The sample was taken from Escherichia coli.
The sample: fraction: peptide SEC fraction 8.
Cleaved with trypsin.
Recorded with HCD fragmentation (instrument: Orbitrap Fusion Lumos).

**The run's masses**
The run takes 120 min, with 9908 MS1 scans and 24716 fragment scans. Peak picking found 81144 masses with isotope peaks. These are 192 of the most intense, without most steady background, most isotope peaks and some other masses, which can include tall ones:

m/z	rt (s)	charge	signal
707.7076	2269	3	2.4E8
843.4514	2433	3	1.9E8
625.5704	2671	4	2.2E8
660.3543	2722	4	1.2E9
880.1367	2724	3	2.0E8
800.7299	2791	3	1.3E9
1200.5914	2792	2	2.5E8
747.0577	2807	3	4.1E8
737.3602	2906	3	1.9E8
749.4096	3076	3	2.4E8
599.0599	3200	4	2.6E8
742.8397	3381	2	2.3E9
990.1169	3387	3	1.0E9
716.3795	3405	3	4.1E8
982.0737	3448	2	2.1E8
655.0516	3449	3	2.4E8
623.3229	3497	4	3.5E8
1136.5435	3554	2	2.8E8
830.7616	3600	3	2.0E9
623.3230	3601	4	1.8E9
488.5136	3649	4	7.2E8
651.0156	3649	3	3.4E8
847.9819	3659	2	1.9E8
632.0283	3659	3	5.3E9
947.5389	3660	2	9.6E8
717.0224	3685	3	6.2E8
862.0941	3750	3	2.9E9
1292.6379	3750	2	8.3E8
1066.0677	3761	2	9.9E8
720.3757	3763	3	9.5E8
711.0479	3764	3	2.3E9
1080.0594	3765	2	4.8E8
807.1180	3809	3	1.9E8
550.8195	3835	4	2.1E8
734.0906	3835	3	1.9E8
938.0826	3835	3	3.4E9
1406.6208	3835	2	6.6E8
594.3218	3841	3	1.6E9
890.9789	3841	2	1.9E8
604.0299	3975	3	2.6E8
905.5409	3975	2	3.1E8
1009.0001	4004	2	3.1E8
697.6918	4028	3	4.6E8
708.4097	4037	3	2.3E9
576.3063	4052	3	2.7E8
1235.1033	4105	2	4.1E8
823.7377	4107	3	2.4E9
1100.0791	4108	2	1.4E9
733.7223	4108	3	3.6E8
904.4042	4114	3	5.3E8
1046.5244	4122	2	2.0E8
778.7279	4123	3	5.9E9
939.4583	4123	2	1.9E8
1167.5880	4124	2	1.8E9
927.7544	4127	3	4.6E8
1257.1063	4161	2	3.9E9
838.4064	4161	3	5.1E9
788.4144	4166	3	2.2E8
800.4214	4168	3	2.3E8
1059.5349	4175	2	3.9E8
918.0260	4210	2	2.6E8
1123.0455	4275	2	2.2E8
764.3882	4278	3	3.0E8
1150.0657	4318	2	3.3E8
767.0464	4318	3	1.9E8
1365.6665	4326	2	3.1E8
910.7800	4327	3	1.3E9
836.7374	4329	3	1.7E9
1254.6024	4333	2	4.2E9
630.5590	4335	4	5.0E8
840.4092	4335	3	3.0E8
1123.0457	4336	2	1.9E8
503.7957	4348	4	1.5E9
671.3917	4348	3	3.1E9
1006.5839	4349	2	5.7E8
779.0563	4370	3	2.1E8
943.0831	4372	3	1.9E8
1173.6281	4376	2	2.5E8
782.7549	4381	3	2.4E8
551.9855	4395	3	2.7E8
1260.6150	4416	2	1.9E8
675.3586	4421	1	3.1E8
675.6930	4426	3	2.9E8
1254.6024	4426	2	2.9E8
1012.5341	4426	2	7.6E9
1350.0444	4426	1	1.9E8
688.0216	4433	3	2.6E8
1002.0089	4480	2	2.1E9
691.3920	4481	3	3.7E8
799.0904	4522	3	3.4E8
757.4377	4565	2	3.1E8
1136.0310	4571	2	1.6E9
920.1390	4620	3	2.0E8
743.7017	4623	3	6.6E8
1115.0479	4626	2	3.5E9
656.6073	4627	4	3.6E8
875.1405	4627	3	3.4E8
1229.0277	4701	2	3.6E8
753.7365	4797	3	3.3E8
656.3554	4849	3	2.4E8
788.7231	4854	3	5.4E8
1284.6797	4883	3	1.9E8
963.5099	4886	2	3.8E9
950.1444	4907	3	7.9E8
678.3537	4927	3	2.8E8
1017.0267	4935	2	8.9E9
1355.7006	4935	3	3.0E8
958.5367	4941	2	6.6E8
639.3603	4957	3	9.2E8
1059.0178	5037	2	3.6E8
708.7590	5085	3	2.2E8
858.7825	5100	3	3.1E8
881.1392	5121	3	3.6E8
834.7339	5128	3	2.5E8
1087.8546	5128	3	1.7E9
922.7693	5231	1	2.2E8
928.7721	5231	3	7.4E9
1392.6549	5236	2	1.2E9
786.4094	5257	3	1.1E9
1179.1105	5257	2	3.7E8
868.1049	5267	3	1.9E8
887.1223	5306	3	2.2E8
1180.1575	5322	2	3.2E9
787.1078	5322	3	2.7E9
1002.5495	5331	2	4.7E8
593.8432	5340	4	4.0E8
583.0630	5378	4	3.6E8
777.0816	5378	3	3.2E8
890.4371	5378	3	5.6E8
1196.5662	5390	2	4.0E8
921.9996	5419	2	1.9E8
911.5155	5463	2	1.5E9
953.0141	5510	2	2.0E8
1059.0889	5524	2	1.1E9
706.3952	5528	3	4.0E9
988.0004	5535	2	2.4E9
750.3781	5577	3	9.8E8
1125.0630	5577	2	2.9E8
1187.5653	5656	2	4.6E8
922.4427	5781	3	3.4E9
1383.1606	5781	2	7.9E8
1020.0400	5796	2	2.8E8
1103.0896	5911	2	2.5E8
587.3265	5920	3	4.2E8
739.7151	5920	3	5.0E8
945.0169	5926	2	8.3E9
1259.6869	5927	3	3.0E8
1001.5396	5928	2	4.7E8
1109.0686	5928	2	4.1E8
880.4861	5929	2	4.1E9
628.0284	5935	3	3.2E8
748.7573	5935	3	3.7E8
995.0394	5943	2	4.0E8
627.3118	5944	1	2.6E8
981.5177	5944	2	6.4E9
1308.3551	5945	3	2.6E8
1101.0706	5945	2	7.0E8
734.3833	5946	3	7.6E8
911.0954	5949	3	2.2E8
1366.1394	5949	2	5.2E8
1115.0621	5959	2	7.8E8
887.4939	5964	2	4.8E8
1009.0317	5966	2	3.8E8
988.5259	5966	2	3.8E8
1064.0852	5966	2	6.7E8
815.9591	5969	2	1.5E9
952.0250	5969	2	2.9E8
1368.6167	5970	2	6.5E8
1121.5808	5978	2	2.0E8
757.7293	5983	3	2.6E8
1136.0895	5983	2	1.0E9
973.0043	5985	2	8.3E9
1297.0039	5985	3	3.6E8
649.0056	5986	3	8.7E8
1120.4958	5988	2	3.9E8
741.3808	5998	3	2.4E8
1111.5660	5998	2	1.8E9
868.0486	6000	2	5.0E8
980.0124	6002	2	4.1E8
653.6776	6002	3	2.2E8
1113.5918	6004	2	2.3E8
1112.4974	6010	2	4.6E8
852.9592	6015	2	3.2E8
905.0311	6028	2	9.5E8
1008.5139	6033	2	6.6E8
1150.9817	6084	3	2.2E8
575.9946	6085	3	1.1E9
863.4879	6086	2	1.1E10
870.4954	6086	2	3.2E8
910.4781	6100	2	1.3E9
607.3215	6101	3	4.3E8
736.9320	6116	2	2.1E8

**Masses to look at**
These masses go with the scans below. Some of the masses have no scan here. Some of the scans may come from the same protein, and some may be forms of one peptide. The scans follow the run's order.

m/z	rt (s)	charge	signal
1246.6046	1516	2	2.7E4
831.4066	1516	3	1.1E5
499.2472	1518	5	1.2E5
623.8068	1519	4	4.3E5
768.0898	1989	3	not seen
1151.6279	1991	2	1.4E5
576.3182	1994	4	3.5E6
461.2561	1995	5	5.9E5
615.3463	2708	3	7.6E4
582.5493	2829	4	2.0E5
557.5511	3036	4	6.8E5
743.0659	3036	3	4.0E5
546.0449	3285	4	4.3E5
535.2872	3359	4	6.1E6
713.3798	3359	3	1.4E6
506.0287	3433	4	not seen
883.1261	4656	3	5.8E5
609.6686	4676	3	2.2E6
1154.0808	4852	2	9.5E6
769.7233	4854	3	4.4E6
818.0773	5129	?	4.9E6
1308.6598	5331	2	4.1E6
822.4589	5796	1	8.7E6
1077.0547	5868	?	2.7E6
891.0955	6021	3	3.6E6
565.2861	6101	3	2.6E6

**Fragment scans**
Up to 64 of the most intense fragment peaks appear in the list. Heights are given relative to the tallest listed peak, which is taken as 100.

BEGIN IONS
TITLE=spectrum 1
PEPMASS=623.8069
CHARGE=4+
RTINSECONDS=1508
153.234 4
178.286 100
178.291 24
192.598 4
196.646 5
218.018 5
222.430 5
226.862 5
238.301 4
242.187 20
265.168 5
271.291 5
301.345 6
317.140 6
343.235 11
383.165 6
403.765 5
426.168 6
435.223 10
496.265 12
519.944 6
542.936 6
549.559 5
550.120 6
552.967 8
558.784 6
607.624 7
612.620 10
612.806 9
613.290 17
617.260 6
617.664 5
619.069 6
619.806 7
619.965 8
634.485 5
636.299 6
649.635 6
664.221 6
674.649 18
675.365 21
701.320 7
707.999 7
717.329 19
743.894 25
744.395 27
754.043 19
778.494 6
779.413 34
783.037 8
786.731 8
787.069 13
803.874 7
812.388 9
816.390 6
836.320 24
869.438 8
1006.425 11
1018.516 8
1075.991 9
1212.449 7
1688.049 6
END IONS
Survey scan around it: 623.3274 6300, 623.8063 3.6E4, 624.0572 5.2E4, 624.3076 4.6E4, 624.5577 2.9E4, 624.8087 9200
Best match: RC[+57.0215]PFC[+57.0215]DVAHGRPVAPDANEPVK [90%]
Fragment ions:
y(3) 343.235
y(8) 869.438
y(8)^2 435.223
y(13)^2 675.365
y(14)^2 743.894
y(14)^3 496.265
y(15)^2 779.413
y(15)^3 519.944
y(16)^3 552.967
b(2) 317.140
b(6) 836.320
b(8) 1006.425
b(14)^2 812.388
b(16)^3 612.620
b(17)^3 636.299
b(19)^3 717.329
b(14)-NH3^2 803.874
y(14)^2 isotope 744.395

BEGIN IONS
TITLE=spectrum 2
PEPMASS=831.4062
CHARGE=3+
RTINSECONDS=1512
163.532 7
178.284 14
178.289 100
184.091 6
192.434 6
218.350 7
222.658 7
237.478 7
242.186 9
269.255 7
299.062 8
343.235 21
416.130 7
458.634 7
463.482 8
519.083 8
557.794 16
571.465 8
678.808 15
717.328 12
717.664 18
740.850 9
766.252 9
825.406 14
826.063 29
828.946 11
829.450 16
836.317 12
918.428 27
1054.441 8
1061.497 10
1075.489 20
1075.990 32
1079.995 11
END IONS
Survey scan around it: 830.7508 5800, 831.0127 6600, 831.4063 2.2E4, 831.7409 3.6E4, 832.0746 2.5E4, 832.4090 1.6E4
Best match: RC[+57.0215]PFC[+57.0215]DVAHGRPVAPDANEPVK [60%]
Fragment ions:
y(3) 343.235
y(16)^2 828.946
b(6) 836.317
b(11)^2 678.808
b(16)^2 918.428
b(19)^2 1075.489
prec-H2O^3 825.406
y(16)^2 isotope 829.450
b(19)^2 isotope 1075.990

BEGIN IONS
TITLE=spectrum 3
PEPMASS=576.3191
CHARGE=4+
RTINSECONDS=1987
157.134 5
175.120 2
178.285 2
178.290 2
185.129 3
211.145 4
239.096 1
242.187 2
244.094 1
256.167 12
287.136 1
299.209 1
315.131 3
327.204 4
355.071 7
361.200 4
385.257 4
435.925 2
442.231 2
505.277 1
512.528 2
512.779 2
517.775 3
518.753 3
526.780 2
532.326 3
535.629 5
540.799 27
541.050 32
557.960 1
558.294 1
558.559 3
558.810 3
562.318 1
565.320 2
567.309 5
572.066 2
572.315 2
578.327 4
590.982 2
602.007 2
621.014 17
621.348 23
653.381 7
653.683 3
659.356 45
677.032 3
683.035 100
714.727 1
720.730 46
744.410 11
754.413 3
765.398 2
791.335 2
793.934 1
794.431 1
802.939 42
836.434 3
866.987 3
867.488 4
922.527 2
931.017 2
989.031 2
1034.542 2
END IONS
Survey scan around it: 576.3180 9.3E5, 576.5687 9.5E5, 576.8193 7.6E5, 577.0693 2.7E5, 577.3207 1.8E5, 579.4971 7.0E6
Best match: AAIADGAKPSDLNRPGHVFPLR [99%]
Fragment ions:
y(1) 175.120
y(3) 385.257
y(4) 532.326
y(8) 922.527
y(11)^2 653.381
y(11)^3 435.925
y(13)^2 754.413
y(14)^2 802.939
y(14)^3 535.629
y(15)^2 866.987
y(15)^3 578.327
y(16)^3 602.007
y(17)^2 931.017
y(17)^3 621.014
y(18)^3 659.356
y(19)^3 683.035
y(19)^4 512.528
y(20)^3 720.730
y(20)^4 540.799
y(21)^3 744.410
y(21)^4 558.559
b(3) 256.167
b(4) 327.204
b(5) 442.231
b(17)^2 836.434
b(17)^3 557.960
b(18)^3 590.982
y(14)-H2O^2 793.934
y(14)-NH3^2 794.431
a(4) 299.209
prec-NH3^4 572.066
AI-CO internal 157.134
AI internal 185.129
PL internal 211.145
ADG internal 244.094
ADGA internal 315.131
y(19)^4 isotope 512.779
y(20)^4 isotope 541.050
b(17)^3 isotope 558.294
y(21)^4 isotope 558.810
prec-NH3^4 isotope 572.315
y(17)^3 isotope 621.348
y(15)^2 isotope 867.488

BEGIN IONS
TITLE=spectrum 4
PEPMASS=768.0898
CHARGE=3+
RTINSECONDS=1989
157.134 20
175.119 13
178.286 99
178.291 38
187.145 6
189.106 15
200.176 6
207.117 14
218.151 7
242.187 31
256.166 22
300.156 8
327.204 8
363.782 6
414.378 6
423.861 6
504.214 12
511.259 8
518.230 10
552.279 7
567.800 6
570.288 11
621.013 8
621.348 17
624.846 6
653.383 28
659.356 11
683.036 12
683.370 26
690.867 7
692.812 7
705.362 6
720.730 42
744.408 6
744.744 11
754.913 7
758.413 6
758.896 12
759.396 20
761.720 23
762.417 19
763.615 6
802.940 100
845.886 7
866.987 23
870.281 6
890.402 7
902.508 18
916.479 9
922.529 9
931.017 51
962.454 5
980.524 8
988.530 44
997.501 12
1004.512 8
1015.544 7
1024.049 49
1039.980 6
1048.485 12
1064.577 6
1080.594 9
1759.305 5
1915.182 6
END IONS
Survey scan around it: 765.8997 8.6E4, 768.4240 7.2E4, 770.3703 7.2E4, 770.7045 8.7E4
The same neutral mass as scan 3, in a different charge state and at about the same time. Recurring here: scan 3's y(8), y(11)^2, y(14)^2, y(15)^2, y(17)^2, y(19)^3, y(20)^3 and y(21)^3.
Best match: AAIADGAKPSDLNRPGHVFPLR [90%]
Fragment ions:
y(1) 175.119
y(8) 922.529
y(11)^2 653.383
y(14)^2 802.940
y(15)^2 866.987
y(16)^2 902.508
y(17)^2 931.017
y(18)^2 988.530
y(19)^2 1024.049
y(19)^3 683.036
y(20)^2 1080.594
y(20)^3 720.730
y(21)^3 744.408
b(3) 256.166
b(4) 327.204
b(7) 570.288
b(11) 997.501
b(14)^2 690.867
b(21)^2 1064.577
y(19)-NH3^2 1015.544
b(7)-H2O 552.279
b(16)-H2O^2 758.896
b(16)-NH3^2 759.396
prec-NH3^3 762.417
IAD internal 300.156
y(19)^3 isotope 683.370
y(21)^3 isotope 744.744

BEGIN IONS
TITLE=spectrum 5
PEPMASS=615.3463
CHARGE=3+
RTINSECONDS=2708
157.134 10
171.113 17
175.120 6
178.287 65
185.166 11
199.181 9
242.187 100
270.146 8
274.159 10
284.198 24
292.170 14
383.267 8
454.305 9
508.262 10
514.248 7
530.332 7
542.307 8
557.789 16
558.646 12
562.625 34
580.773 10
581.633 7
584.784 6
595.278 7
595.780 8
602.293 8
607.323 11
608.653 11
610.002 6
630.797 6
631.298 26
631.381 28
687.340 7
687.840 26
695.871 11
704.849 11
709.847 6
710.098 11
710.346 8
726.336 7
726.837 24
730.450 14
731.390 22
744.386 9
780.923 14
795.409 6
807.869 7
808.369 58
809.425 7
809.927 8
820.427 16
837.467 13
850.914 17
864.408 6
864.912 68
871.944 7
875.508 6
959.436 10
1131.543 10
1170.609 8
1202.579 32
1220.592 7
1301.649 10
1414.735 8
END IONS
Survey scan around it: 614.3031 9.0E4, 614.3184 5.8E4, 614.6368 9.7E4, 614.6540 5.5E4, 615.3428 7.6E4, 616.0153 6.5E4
Best match: no confident match

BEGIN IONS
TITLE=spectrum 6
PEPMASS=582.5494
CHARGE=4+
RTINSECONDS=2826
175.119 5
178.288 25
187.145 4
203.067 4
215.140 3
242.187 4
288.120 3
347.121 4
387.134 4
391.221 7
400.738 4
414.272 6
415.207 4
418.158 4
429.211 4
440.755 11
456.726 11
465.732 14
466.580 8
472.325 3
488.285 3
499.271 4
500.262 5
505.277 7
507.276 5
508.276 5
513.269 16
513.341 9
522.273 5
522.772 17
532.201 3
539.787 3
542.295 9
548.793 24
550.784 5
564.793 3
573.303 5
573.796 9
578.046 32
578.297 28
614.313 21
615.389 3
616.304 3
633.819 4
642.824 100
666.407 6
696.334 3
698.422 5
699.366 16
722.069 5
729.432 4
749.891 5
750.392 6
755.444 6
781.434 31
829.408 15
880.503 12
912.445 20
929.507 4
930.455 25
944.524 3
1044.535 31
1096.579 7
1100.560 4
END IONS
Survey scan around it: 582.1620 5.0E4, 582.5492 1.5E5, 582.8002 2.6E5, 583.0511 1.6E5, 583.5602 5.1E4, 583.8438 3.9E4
Best match: NKADITGETLGMSEVN[+0.9840]GHALIR [99%]
Fragment ions:
y(1) 175.119
y(4) 472.325
y(6) 666.407
y(7) 781.434
y(7)^2 391.221
y(8) 880.503
y(8)^2 440.755
y(9)^2 505.277
y(10) 1096.579
y(10)^2 548.793
y(11)^2 614.313
y(12)^2 642.824
y(13)^2 699.366
y(13)^3 466.580
y(14)^2 749.891
y(14)^3 500.262
b(4) 429.211
b(5) 542.295
b(8) 829.408
b(8)^2 415.207
b(9) 930.455
b(9)^2 465.732
b(10)^2 522.273
b(11) 1100.560
b(11)^2 550.784
b(12)^2 616.304
y(10)-H2O^2 539.787
y(12)-H2O^2 633.819
b(9)-H2O 912.445
b(9)-H2O^2 456.726
b(10)-H2O^2 513.269
prec-H2O^4 578.046
prec-NH3^4 578.297
IT-CO internal 187.145
IT internal 215.140
TGE internal 288.120
y(14)^2 isotope 750.392

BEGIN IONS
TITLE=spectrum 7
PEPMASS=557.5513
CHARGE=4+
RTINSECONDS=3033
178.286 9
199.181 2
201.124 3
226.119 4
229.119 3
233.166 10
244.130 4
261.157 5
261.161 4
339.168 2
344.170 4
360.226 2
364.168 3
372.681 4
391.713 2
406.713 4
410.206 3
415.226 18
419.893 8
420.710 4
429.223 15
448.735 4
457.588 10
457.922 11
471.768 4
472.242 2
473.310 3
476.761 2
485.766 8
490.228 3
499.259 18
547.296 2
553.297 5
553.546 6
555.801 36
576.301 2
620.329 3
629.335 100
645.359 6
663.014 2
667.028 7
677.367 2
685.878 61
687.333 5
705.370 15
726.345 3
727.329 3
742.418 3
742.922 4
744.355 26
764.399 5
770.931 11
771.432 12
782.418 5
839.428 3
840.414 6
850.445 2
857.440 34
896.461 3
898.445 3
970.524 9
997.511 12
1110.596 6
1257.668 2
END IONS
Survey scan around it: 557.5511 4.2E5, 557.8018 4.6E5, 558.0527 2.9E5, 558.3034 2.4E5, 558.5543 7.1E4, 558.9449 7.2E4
Best match: LDKDSQGLIFLTNHGDLVNK [99%]
Fragment ions:
y(2) 261.157
y(3) 360.226
y(4) 473.310
y(6) 645.359
y(7) 782.418
y(7)^2 391.713
y(8) 896.461
y(8)^2 448.735
y(9) 997.511
y(9)^2 499.259
y(10) 1110.596
y(10)^2 555.801
y(11) 1257.668
y(11)^2 629.335
y(11)^3 419.893
y(12)^2 685.878
y(12)^3 457.588
y(13)^2 742.418
y(14)^2 770.931
y(18)^3 667.028
y(19)^3 705.370
b(2) 229.119
b(4) 472.242
b(6) 687.333
b(6)^2 344.170
b(7) 744.355
b(7)^2 372.681
b(8) 857.440
b(8)^2 429.223
b(9) 970.524
b(9)^2 485.766
y(2)-NH3 244.130
y(11)-H2O^2 620.329
y(12)-NH3^2 677.367
b(7)-H2O 726.345
b(7)-NH3 727.329
b(7)-NH3^2 364.168
b(8)-H2O 839.428
b(8)-NH3 840.414
b(8)-NH3^2 420.710
b(9)-H2O^2 476.761
a(2) 201.124
prec-NH3^4 553.297
IF-CO internal 233.166
IF internal 261.161
y(12)^3 isotope 457.922
prec-NH3^4 isotope 553.546
y(13)^2 isotope 742.922
y(14)^2 isotope 771.432

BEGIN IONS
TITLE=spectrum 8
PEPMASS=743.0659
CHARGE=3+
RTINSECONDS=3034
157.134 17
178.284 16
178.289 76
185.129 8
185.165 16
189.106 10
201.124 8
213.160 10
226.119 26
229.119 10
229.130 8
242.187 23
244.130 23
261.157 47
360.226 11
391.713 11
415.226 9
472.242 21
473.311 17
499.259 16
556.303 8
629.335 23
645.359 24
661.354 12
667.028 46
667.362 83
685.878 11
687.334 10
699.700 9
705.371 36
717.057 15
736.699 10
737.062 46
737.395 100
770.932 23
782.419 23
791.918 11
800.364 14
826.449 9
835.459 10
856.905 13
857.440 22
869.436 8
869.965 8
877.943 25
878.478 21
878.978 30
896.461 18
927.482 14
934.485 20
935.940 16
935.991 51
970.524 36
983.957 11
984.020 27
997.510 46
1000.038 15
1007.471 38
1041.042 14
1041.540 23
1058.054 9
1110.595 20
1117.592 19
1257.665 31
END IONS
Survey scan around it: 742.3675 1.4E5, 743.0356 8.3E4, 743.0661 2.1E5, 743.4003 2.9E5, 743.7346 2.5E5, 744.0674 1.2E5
Same neutral mass as scan 7, at another charge and at about the same time. The peaks in common include that scan's y(9)^2, y(10), y(11), y(11)^2, y(12)^2, y(14)^2, y(18)^3 and y(19)^3.
Best match: LDKDSQGLIFLTNHGDLVNK [99%]
Fragment ions:
y(2) 261.157
y(3) 360.226
y(4) 473.311
y(6) 645.359
y(7) 782.419
y(7)^2 391.713
y(8) 896.461
y(9) 997.510
y(9)^2 499.259
y(10) 1110.595
y(11) 1257.665
y(11)^2 629.335
y(12)^2 685.878
y(14)^2 770.932
y(16)^2 878.478
y(17)^2 935.991
y(18)^2 1000.038
y(18)^3 667.028
y(19)^3 705.371
b(2) 229.119
b(4) 472.242
b(6) 687.334
b(8) 857.440
b(9) 970.524
b(10) 1117.592
b(14)^2 791.918
b(16)^2 877.943
b(17)^2 934.485
b(18)^2 984.020
b(19)^2 1041.042
y(2)-NH3 244.130
y(15)-NH3^2 826.449
y(16)-NH3^2 869.965
y(17)-NH3^2 927.482
b(16)-NH3^2 869.436
a(2) 201.124
prec-H2O^3 737.062
prec-NH3^3 737.395
LV-CO internal 185.165
LV internal 213.160
y(18)^3 isotope 667.362
y(16)^2 isotope 878.978
b(19)^2 isotope 1041.540

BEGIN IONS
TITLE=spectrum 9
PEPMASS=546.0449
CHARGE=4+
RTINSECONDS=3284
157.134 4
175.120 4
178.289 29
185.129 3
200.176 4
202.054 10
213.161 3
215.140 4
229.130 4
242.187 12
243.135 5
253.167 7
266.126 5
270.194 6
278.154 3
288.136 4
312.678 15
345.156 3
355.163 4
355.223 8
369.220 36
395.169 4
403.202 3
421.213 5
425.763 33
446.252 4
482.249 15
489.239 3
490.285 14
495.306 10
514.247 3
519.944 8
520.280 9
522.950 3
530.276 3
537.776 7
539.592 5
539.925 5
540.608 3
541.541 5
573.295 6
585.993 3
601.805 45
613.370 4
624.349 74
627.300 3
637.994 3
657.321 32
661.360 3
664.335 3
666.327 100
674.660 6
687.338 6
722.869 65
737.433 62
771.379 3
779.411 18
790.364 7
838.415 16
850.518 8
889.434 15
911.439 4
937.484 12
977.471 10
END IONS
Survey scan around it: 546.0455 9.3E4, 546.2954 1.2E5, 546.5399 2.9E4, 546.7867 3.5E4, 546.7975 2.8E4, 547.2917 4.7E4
Best match: LRPGAELLEGAHVGNFVE[+14.0157]MK [90%]
Fragment ions:
y(2) 278.154
y(3) 421.213
y(4) 520.280
y(7) 838.415
y(8) 937.484
y(9)^2 537.776
y(10)^2 573.295
y(11)^2 601.805
y(12)^2 666.327
y(13)^2 722.869
y(13)^3 482.249
y(14)^2 779.411
y(14)^3 519.944
y(18)^3 637.994
b(2) 270.194
b(5) 495.306
b(6) 624.349
b(6)^2 312.678
b(7) 737.433
b(7)^2 369.220
b(8) 850.518
b(8)^2 425.763
b(9)^2 490.285
y(3)-H2O 403.202
y(12)-H2O^2 657.321
b(2)-NH3 253.167
b(3)-H2O^2 175.120
prec-H2O^4 541.541
EL-CO internal 215.140
EL internal 243.135
GAH internal 266.126
PGAE internal 355.163
EGAH internal 395.169

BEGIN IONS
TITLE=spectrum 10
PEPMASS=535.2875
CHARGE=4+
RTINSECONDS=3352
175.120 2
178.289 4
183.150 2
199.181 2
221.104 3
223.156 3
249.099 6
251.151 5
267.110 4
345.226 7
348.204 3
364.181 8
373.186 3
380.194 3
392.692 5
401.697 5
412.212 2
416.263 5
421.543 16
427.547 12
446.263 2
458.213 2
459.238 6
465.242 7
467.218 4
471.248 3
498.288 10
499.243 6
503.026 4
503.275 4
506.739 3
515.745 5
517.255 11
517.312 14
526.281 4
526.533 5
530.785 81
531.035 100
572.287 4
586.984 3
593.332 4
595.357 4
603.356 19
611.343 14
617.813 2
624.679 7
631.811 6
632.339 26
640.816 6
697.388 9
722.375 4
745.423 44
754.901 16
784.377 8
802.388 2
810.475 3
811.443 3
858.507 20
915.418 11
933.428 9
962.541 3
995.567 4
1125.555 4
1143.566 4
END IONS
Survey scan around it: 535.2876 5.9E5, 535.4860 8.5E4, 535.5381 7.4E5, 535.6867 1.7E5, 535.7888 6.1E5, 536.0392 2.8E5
Best match: EHIHIDGMPLHIIDTAGLR [99%]
Fragment ions:
y(1) 175.120
y(3) 345.226
y(4) 416.263
y(5) 517.312
y(6) 632.339
y(7) 745.423
y(8) 858.507
y(9) 995.567
y(9)^2 498.288
y(11)^2 603.356
y(13)^2 697.388
y(14)^2 754.901
y(15)^2 811.443
y(16)^3 586.984
y(17)^3 624.679
y(18)^4 503.026
b(2) 267.110
b(3) 380.194
b(4) 517.255
b(6)^2 373.186
b(7) 802.388
b(7)^2 401.697
b(8) 933.428
b(8)^2 467.218
b(9)^2 515.745
b(10) 1143.566
b(10)^2 572.287
b(11)^2 640.816
b(11)^3 427.547
b(12)^3 465.242
b(2)-H2O 249.099
b(4)-H2O 499.243
b(6)-H2O^2 364.181
b(7)-H2O 784.377
b(7)-H2O^2 392.692
b(8)-H2O 915.418
b(8)-H2O^2 458.213
b(9)-H2O^2 506.739
b(10)-H2O 1125.555
b(11)-H2O^2 631.811
prec-H2O^4 530.785
prec-NH3^4 531.035
HI-CO internal 223.156
HI internal 251.151
PLH internal 348.204
y(18)^4 isotope 503.275

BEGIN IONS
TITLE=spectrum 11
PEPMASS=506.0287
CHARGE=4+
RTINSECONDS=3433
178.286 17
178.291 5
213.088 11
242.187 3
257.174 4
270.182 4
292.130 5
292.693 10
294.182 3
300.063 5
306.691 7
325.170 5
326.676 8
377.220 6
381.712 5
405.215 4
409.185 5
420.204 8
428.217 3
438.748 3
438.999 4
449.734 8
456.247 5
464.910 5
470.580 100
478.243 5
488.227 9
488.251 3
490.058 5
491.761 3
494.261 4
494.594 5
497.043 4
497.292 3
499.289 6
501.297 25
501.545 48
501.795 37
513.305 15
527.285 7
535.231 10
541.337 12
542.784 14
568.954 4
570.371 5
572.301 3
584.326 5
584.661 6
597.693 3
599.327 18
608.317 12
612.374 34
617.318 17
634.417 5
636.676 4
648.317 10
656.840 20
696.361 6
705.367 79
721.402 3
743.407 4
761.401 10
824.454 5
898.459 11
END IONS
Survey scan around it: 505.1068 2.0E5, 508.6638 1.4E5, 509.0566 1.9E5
Best match: IKAEVAPDLSVHLLDGMGR [99%]
Fragment ions:
y(4) 420.204
y(5) 535.231
y(6) 648.317
y(7) 761.401
y(8) 898.459
y(8)^2 449.734
y(10)^2 542.784
y(11)^2 599.327
y(12)^2 656.840
y(13)^2 705.367
y(13)^3 470.580
y(14)^3 494.261
y(15)^3 527.285
y(18)^3 636.676
b(2) 242.187
b(5) 541.337
b(6) 612.374
b(6)^2 306.691
b(8) 824.454
y(13)-H2O^2 696.361
PD internal 213.088
y(14)^3 isotope 494.594

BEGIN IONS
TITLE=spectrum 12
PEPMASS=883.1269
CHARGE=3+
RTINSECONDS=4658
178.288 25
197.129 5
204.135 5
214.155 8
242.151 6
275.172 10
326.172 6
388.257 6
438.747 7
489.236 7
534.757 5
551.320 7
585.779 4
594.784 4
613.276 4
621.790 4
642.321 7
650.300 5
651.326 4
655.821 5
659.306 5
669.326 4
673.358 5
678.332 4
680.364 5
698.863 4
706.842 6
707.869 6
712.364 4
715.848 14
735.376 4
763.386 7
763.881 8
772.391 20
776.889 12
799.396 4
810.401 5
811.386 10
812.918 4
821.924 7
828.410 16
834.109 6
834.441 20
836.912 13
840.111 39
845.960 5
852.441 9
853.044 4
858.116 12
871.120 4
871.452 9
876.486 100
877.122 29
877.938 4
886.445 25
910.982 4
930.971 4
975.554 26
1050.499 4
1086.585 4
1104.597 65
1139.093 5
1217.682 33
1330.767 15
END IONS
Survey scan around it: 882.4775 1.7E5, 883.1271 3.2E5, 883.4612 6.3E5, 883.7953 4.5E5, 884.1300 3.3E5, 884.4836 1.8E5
Best match: SGLMVGLGETNEEIIEVM[+15.9949]R[+14.0157]DLRR [15%]; SGLMVGLGETNEEIIEVM[+15.9949]RDLR[+14.0157]R [15%]; SGLMVGLGETNEEIIEVM[+15.9949]RD[+14.0157]LRR [10%]
Too few site-determining ions to place the modification firmly.
Fragment ions (first sequence):
y(6) 876.486
y(6)^2 438.747
y(7) 975.554
y(8) 1104.597
y(9) 1217.682
y(10) 1330.767
y(8)-H2O 1086.585
prec-H2O^3 877.122
IEVM[+15.9949] internal 489.236

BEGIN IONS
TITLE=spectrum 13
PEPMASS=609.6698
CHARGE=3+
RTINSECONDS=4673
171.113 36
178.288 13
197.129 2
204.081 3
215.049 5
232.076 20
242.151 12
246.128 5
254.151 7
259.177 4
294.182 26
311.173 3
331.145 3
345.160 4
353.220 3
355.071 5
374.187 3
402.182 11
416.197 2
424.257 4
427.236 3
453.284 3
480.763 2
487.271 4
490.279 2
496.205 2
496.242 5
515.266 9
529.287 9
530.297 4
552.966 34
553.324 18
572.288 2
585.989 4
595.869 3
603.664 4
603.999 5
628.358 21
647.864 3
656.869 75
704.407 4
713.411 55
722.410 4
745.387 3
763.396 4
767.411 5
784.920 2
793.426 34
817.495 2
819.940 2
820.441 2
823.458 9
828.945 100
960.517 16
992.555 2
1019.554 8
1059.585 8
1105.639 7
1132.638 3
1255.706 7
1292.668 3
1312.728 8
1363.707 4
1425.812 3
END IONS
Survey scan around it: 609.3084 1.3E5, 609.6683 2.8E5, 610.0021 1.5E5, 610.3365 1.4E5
Best match: AVAC[+57.0215]LGPVVHTLLSDFK [99%]
Fragment ions:
y(2) 294.182
y(4) 496.242
y(6) 722.410
y(7) 823.458
y(8) 960.517
y(8)^2 480.763
y(9) 1059.585
y(9)^2 530.297
y(11) 1255.706
y(11)^2 628.358
y(12) 1312.728
y(12)^2 656.869
y(13) 1425.812
y(13)^2 713.411
y(14)^2 793.426
y(14)^3 529.287
y(15)^2 828.945
y(15)^3 552.966
y(16)^3 585.989
b(2) 171.113
b(3) 242.151
b(4) 402.182
b(5) 515.266
b(6) 572.288
b(15)^2 767.411
y(12)-H2O^2 647.864
y(14)-NH3^2 784.920
y(15)-H2O^2 819.940
a(4) 374.187
a(5) 487.271
prec-H2O^3 603.664
PV internal 197.129
AC[+57.0215]-CO internal 204.081
AC[+57.0215] internal 232.076
GPV internal 254.151
VAC[+57.0215] internal 331.145
AC[+57.0215]L internal 345.160
GPVV internal 353.220
prec-H2O^3 isotope 603.999
y(15)-H2O^2 isotope 820.441

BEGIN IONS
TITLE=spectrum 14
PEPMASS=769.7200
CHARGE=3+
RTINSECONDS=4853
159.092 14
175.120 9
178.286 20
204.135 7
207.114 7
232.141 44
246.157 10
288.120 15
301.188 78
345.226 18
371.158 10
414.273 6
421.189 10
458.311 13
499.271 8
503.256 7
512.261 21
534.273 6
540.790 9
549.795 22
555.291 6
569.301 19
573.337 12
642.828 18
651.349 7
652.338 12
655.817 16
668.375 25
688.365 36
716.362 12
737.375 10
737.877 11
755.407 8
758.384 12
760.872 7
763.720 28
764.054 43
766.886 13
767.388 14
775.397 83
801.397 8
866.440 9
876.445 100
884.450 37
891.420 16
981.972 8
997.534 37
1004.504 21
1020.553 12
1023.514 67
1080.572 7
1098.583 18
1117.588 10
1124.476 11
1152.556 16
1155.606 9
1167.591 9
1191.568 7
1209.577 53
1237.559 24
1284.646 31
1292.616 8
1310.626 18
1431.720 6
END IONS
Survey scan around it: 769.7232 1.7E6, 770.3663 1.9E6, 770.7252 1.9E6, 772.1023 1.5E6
Best match: LAQQNLSEITGEFTSDDLLGR [99%]
Fragment ions:
y(1) 175.120
y(2) 232.141
y(3) 345.226
y(4) 458.311
y(5) 573.337
y(6) 688.365
y(7) 775.397
y(8) 876.445
y(9) 1023.514
y(9)^2 512.261
y(10) 1152.556
y(11) 1209.577
y(12) 1310.626
y(12)^2 655.817
b(5) 555.291
b(6) 668.375
b(7) 755.407
b(8) 884.450
b(9) 997.534
b(10) 1098.583
b(11) 1155.606
b(12) 1284.646
b(13) 1431.720
y(9)-H2O^2 503.256
y(11)-H2O 1191.568
y(12)-H2O 1292.616
b(6)-NH3 651.349
b(8)-H2O 866.440
b(10)-H2O 1080.572
prec-H2O^3 763.720
prec-NH3^3 764.054
TGE internal 288.120

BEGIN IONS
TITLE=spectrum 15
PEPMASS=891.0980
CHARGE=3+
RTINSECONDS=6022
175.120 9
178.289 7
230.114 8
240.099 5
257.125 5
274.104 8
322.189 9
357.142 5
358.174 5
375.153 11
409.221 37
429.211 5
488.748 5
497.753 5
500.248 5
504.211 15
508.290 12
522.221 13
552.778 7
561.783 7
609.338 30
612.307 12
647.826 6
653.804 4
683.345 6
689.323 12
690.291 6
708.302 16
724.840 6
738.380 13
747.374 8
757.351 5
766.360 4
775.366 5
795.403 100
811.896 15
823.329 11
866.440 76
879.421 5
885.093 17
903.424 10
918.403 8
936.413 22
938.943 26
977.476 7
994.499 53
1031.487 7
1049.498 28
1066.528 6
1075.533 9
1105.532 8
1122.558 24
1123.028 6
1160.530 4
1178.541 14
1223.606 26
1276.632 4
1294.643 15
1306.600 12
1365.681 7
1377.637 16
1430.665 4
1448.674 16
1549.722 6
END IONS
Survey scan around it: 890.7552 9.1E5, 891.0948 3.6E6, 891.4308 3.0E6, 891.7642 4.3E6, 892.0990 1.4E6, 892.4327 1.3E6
Best match: SGETFWDLLEQAATQQAGETVSFR [99%]
Fragment ions:
y(1) 175.120
y(2) 322.189
y(3) 409.221
y(4) 508.290
y(5) 609.338
y(6) 738.380
y(7) 795.403
y(8) 866.440
y(9) 994.499
y(9)^2 497.753
y(10) 1122.558
y(10)^2 561.783
y(11) 1223.606
y(11)^2 612.307
y(12) 1294.643
y(12)^2 647.826
y(13) 1365.681
y(13)^2 683.345
y(14)^2 747.374
y(15)^2 811.896
y(19)^2 1075.533
b(3) 274.104
b(4) 375.153
b(5) 522.221
b(6) 708.302
b(7) 823.329
b(8) 936.413
b(9) 1049.498
b(10) 1178.541
b(11) 1306.600
b(12) 1377.637
b(13) 1448.674
b(14) 1549.722
y(9)-NH3 977.476
y(9)-H2O^2 488.748
y(10)-NH3 1105.532
y(10)-H2O^2 552.778
y(12)-H2O 1276.632
y(19)-H2O^2 1066.528
b(4)-H2O 357.142
b(5)-H2O 504.211
b(6)-H2O 690.291
b(8)-H2O 918.403
b(9)-H2O 1031.487
b(10)-H2O 1160.530
b(13)-H2O 1430.665
prec-H2O^3 885.093
TQ internal 230.114
QQ internal 257.125
TQQ internal 358.174
ATQQ internal 429.211

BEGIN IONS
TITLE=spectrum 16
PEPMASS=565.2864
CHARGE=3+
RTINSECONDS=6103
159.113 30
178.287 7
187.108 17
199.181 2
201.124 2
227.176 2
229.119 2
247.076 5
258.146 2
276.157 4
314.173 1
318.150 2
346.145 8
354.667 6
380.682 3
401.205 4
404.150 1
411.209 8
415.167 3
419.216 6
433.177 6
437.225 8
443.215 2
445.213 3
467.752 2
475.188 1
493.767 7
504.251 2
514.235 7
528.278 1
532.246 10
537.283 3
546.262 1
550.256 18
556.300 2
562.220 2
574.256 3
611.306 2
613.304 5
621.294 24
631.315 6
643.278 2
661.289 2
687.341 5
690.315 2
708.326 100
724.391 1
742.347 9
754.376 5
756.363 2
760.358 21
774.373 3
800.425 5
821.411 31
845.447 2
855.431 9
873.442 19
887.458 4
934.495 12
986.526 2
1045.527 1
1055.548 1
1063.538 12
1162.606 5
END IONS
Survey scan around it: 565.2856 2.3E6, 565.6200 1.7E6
Best match: no reliable match

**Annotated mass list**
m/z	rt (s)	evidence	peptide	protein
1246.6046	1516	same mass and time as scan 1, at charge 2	RC[+57.0215]PFC[+57.0215]DVAHGRPVAPDANEPVK	lipA
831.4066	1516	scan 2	RC[+57.0215]PFC[+57.0215]DVAHGRPVAPDANEPVK (uncertain)	lipA, if the peptide is right
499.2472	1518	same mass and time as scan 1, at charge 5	RC[+57.0215]PFC[+57.0215]DVAHGRPVAPDANEPVK	lipA
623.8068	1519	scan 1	RC[+57.0215]PFC[+57.0215]DVAHGRPVAPDANEPVK	lipA
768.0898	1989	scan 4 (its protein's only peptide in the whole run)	AAIADGAKPSDLNRPGHVFPLR	ribB (rests on one peptide)
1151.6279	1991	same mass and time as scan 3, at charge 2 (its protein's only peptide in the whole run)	AAIADGAKPSDLNRPGHVFPLR	ribB (rests on one peptide)
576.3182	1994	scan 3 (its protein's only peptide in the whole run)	AAIADGAKPSDLNRPGHVFPLR	ribB (rests on one peptide)
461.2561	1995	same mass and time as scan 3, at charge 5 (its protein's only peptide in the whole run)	AAIADGAKPSDLNRPGHVFPLR	ribB (rests on one peptide)
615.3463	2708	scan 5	not assigned	-
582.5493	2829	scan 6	NKADITGETLGMSEVN[+0.9840]GHALIR	mnmE
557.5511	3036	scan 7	LDKDSQGLIFLTNHGDLVNK	rluF
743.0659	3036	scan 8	LDKDSQGLIFLTNHGDLVNK	rluF
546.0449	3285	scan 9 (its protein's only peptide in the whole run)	LRPGAELLEGAHVGNFVE[+14.0157]MK	glmU (rests on one peptide)
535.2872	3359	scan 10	EHIHIDGMPLHIIDTAGLR	mnmE
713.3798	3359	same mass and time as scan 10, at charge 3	EHIHIDGMPLHIIDTAGLR	mnmE
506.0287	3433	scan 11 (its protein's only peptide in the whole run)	IKAEVAPDLSVHLLDGMGR	lpxB (rests on one peptide)
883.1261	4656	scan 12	SGLMVGLGETNEEIIEVM[+15.9949]R[+14.0157]DLRR (only a guess)	lipA, if the peptide is right
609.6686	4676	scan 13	AVAC[+57.0215]LGPVVHTLLSDFK	frsA
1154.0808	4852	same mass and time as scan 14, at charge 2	LAQQNLSEITGEFTSDDLLGR	mnmE
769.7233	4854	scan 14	LAQQNLSEITGEFTSDDLLGR	mnmE
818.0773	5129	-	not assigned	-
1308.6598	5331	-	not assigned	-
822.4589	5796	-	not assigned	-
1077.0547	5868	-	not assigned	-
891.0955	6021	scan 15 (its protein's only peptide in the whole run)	SGETFWDLLEQAATQQAGETVSFR	cyaY (rests on one peptide)
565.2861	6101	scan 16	not assigned	-

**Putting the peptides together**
- Scans 6, 10 and 14: 3 peptides of tRNA modification GTPase MnmE (mnmE, Q8XB41). These scans cover residues 257-275, 335-356 and 425-445 of its 454 residues.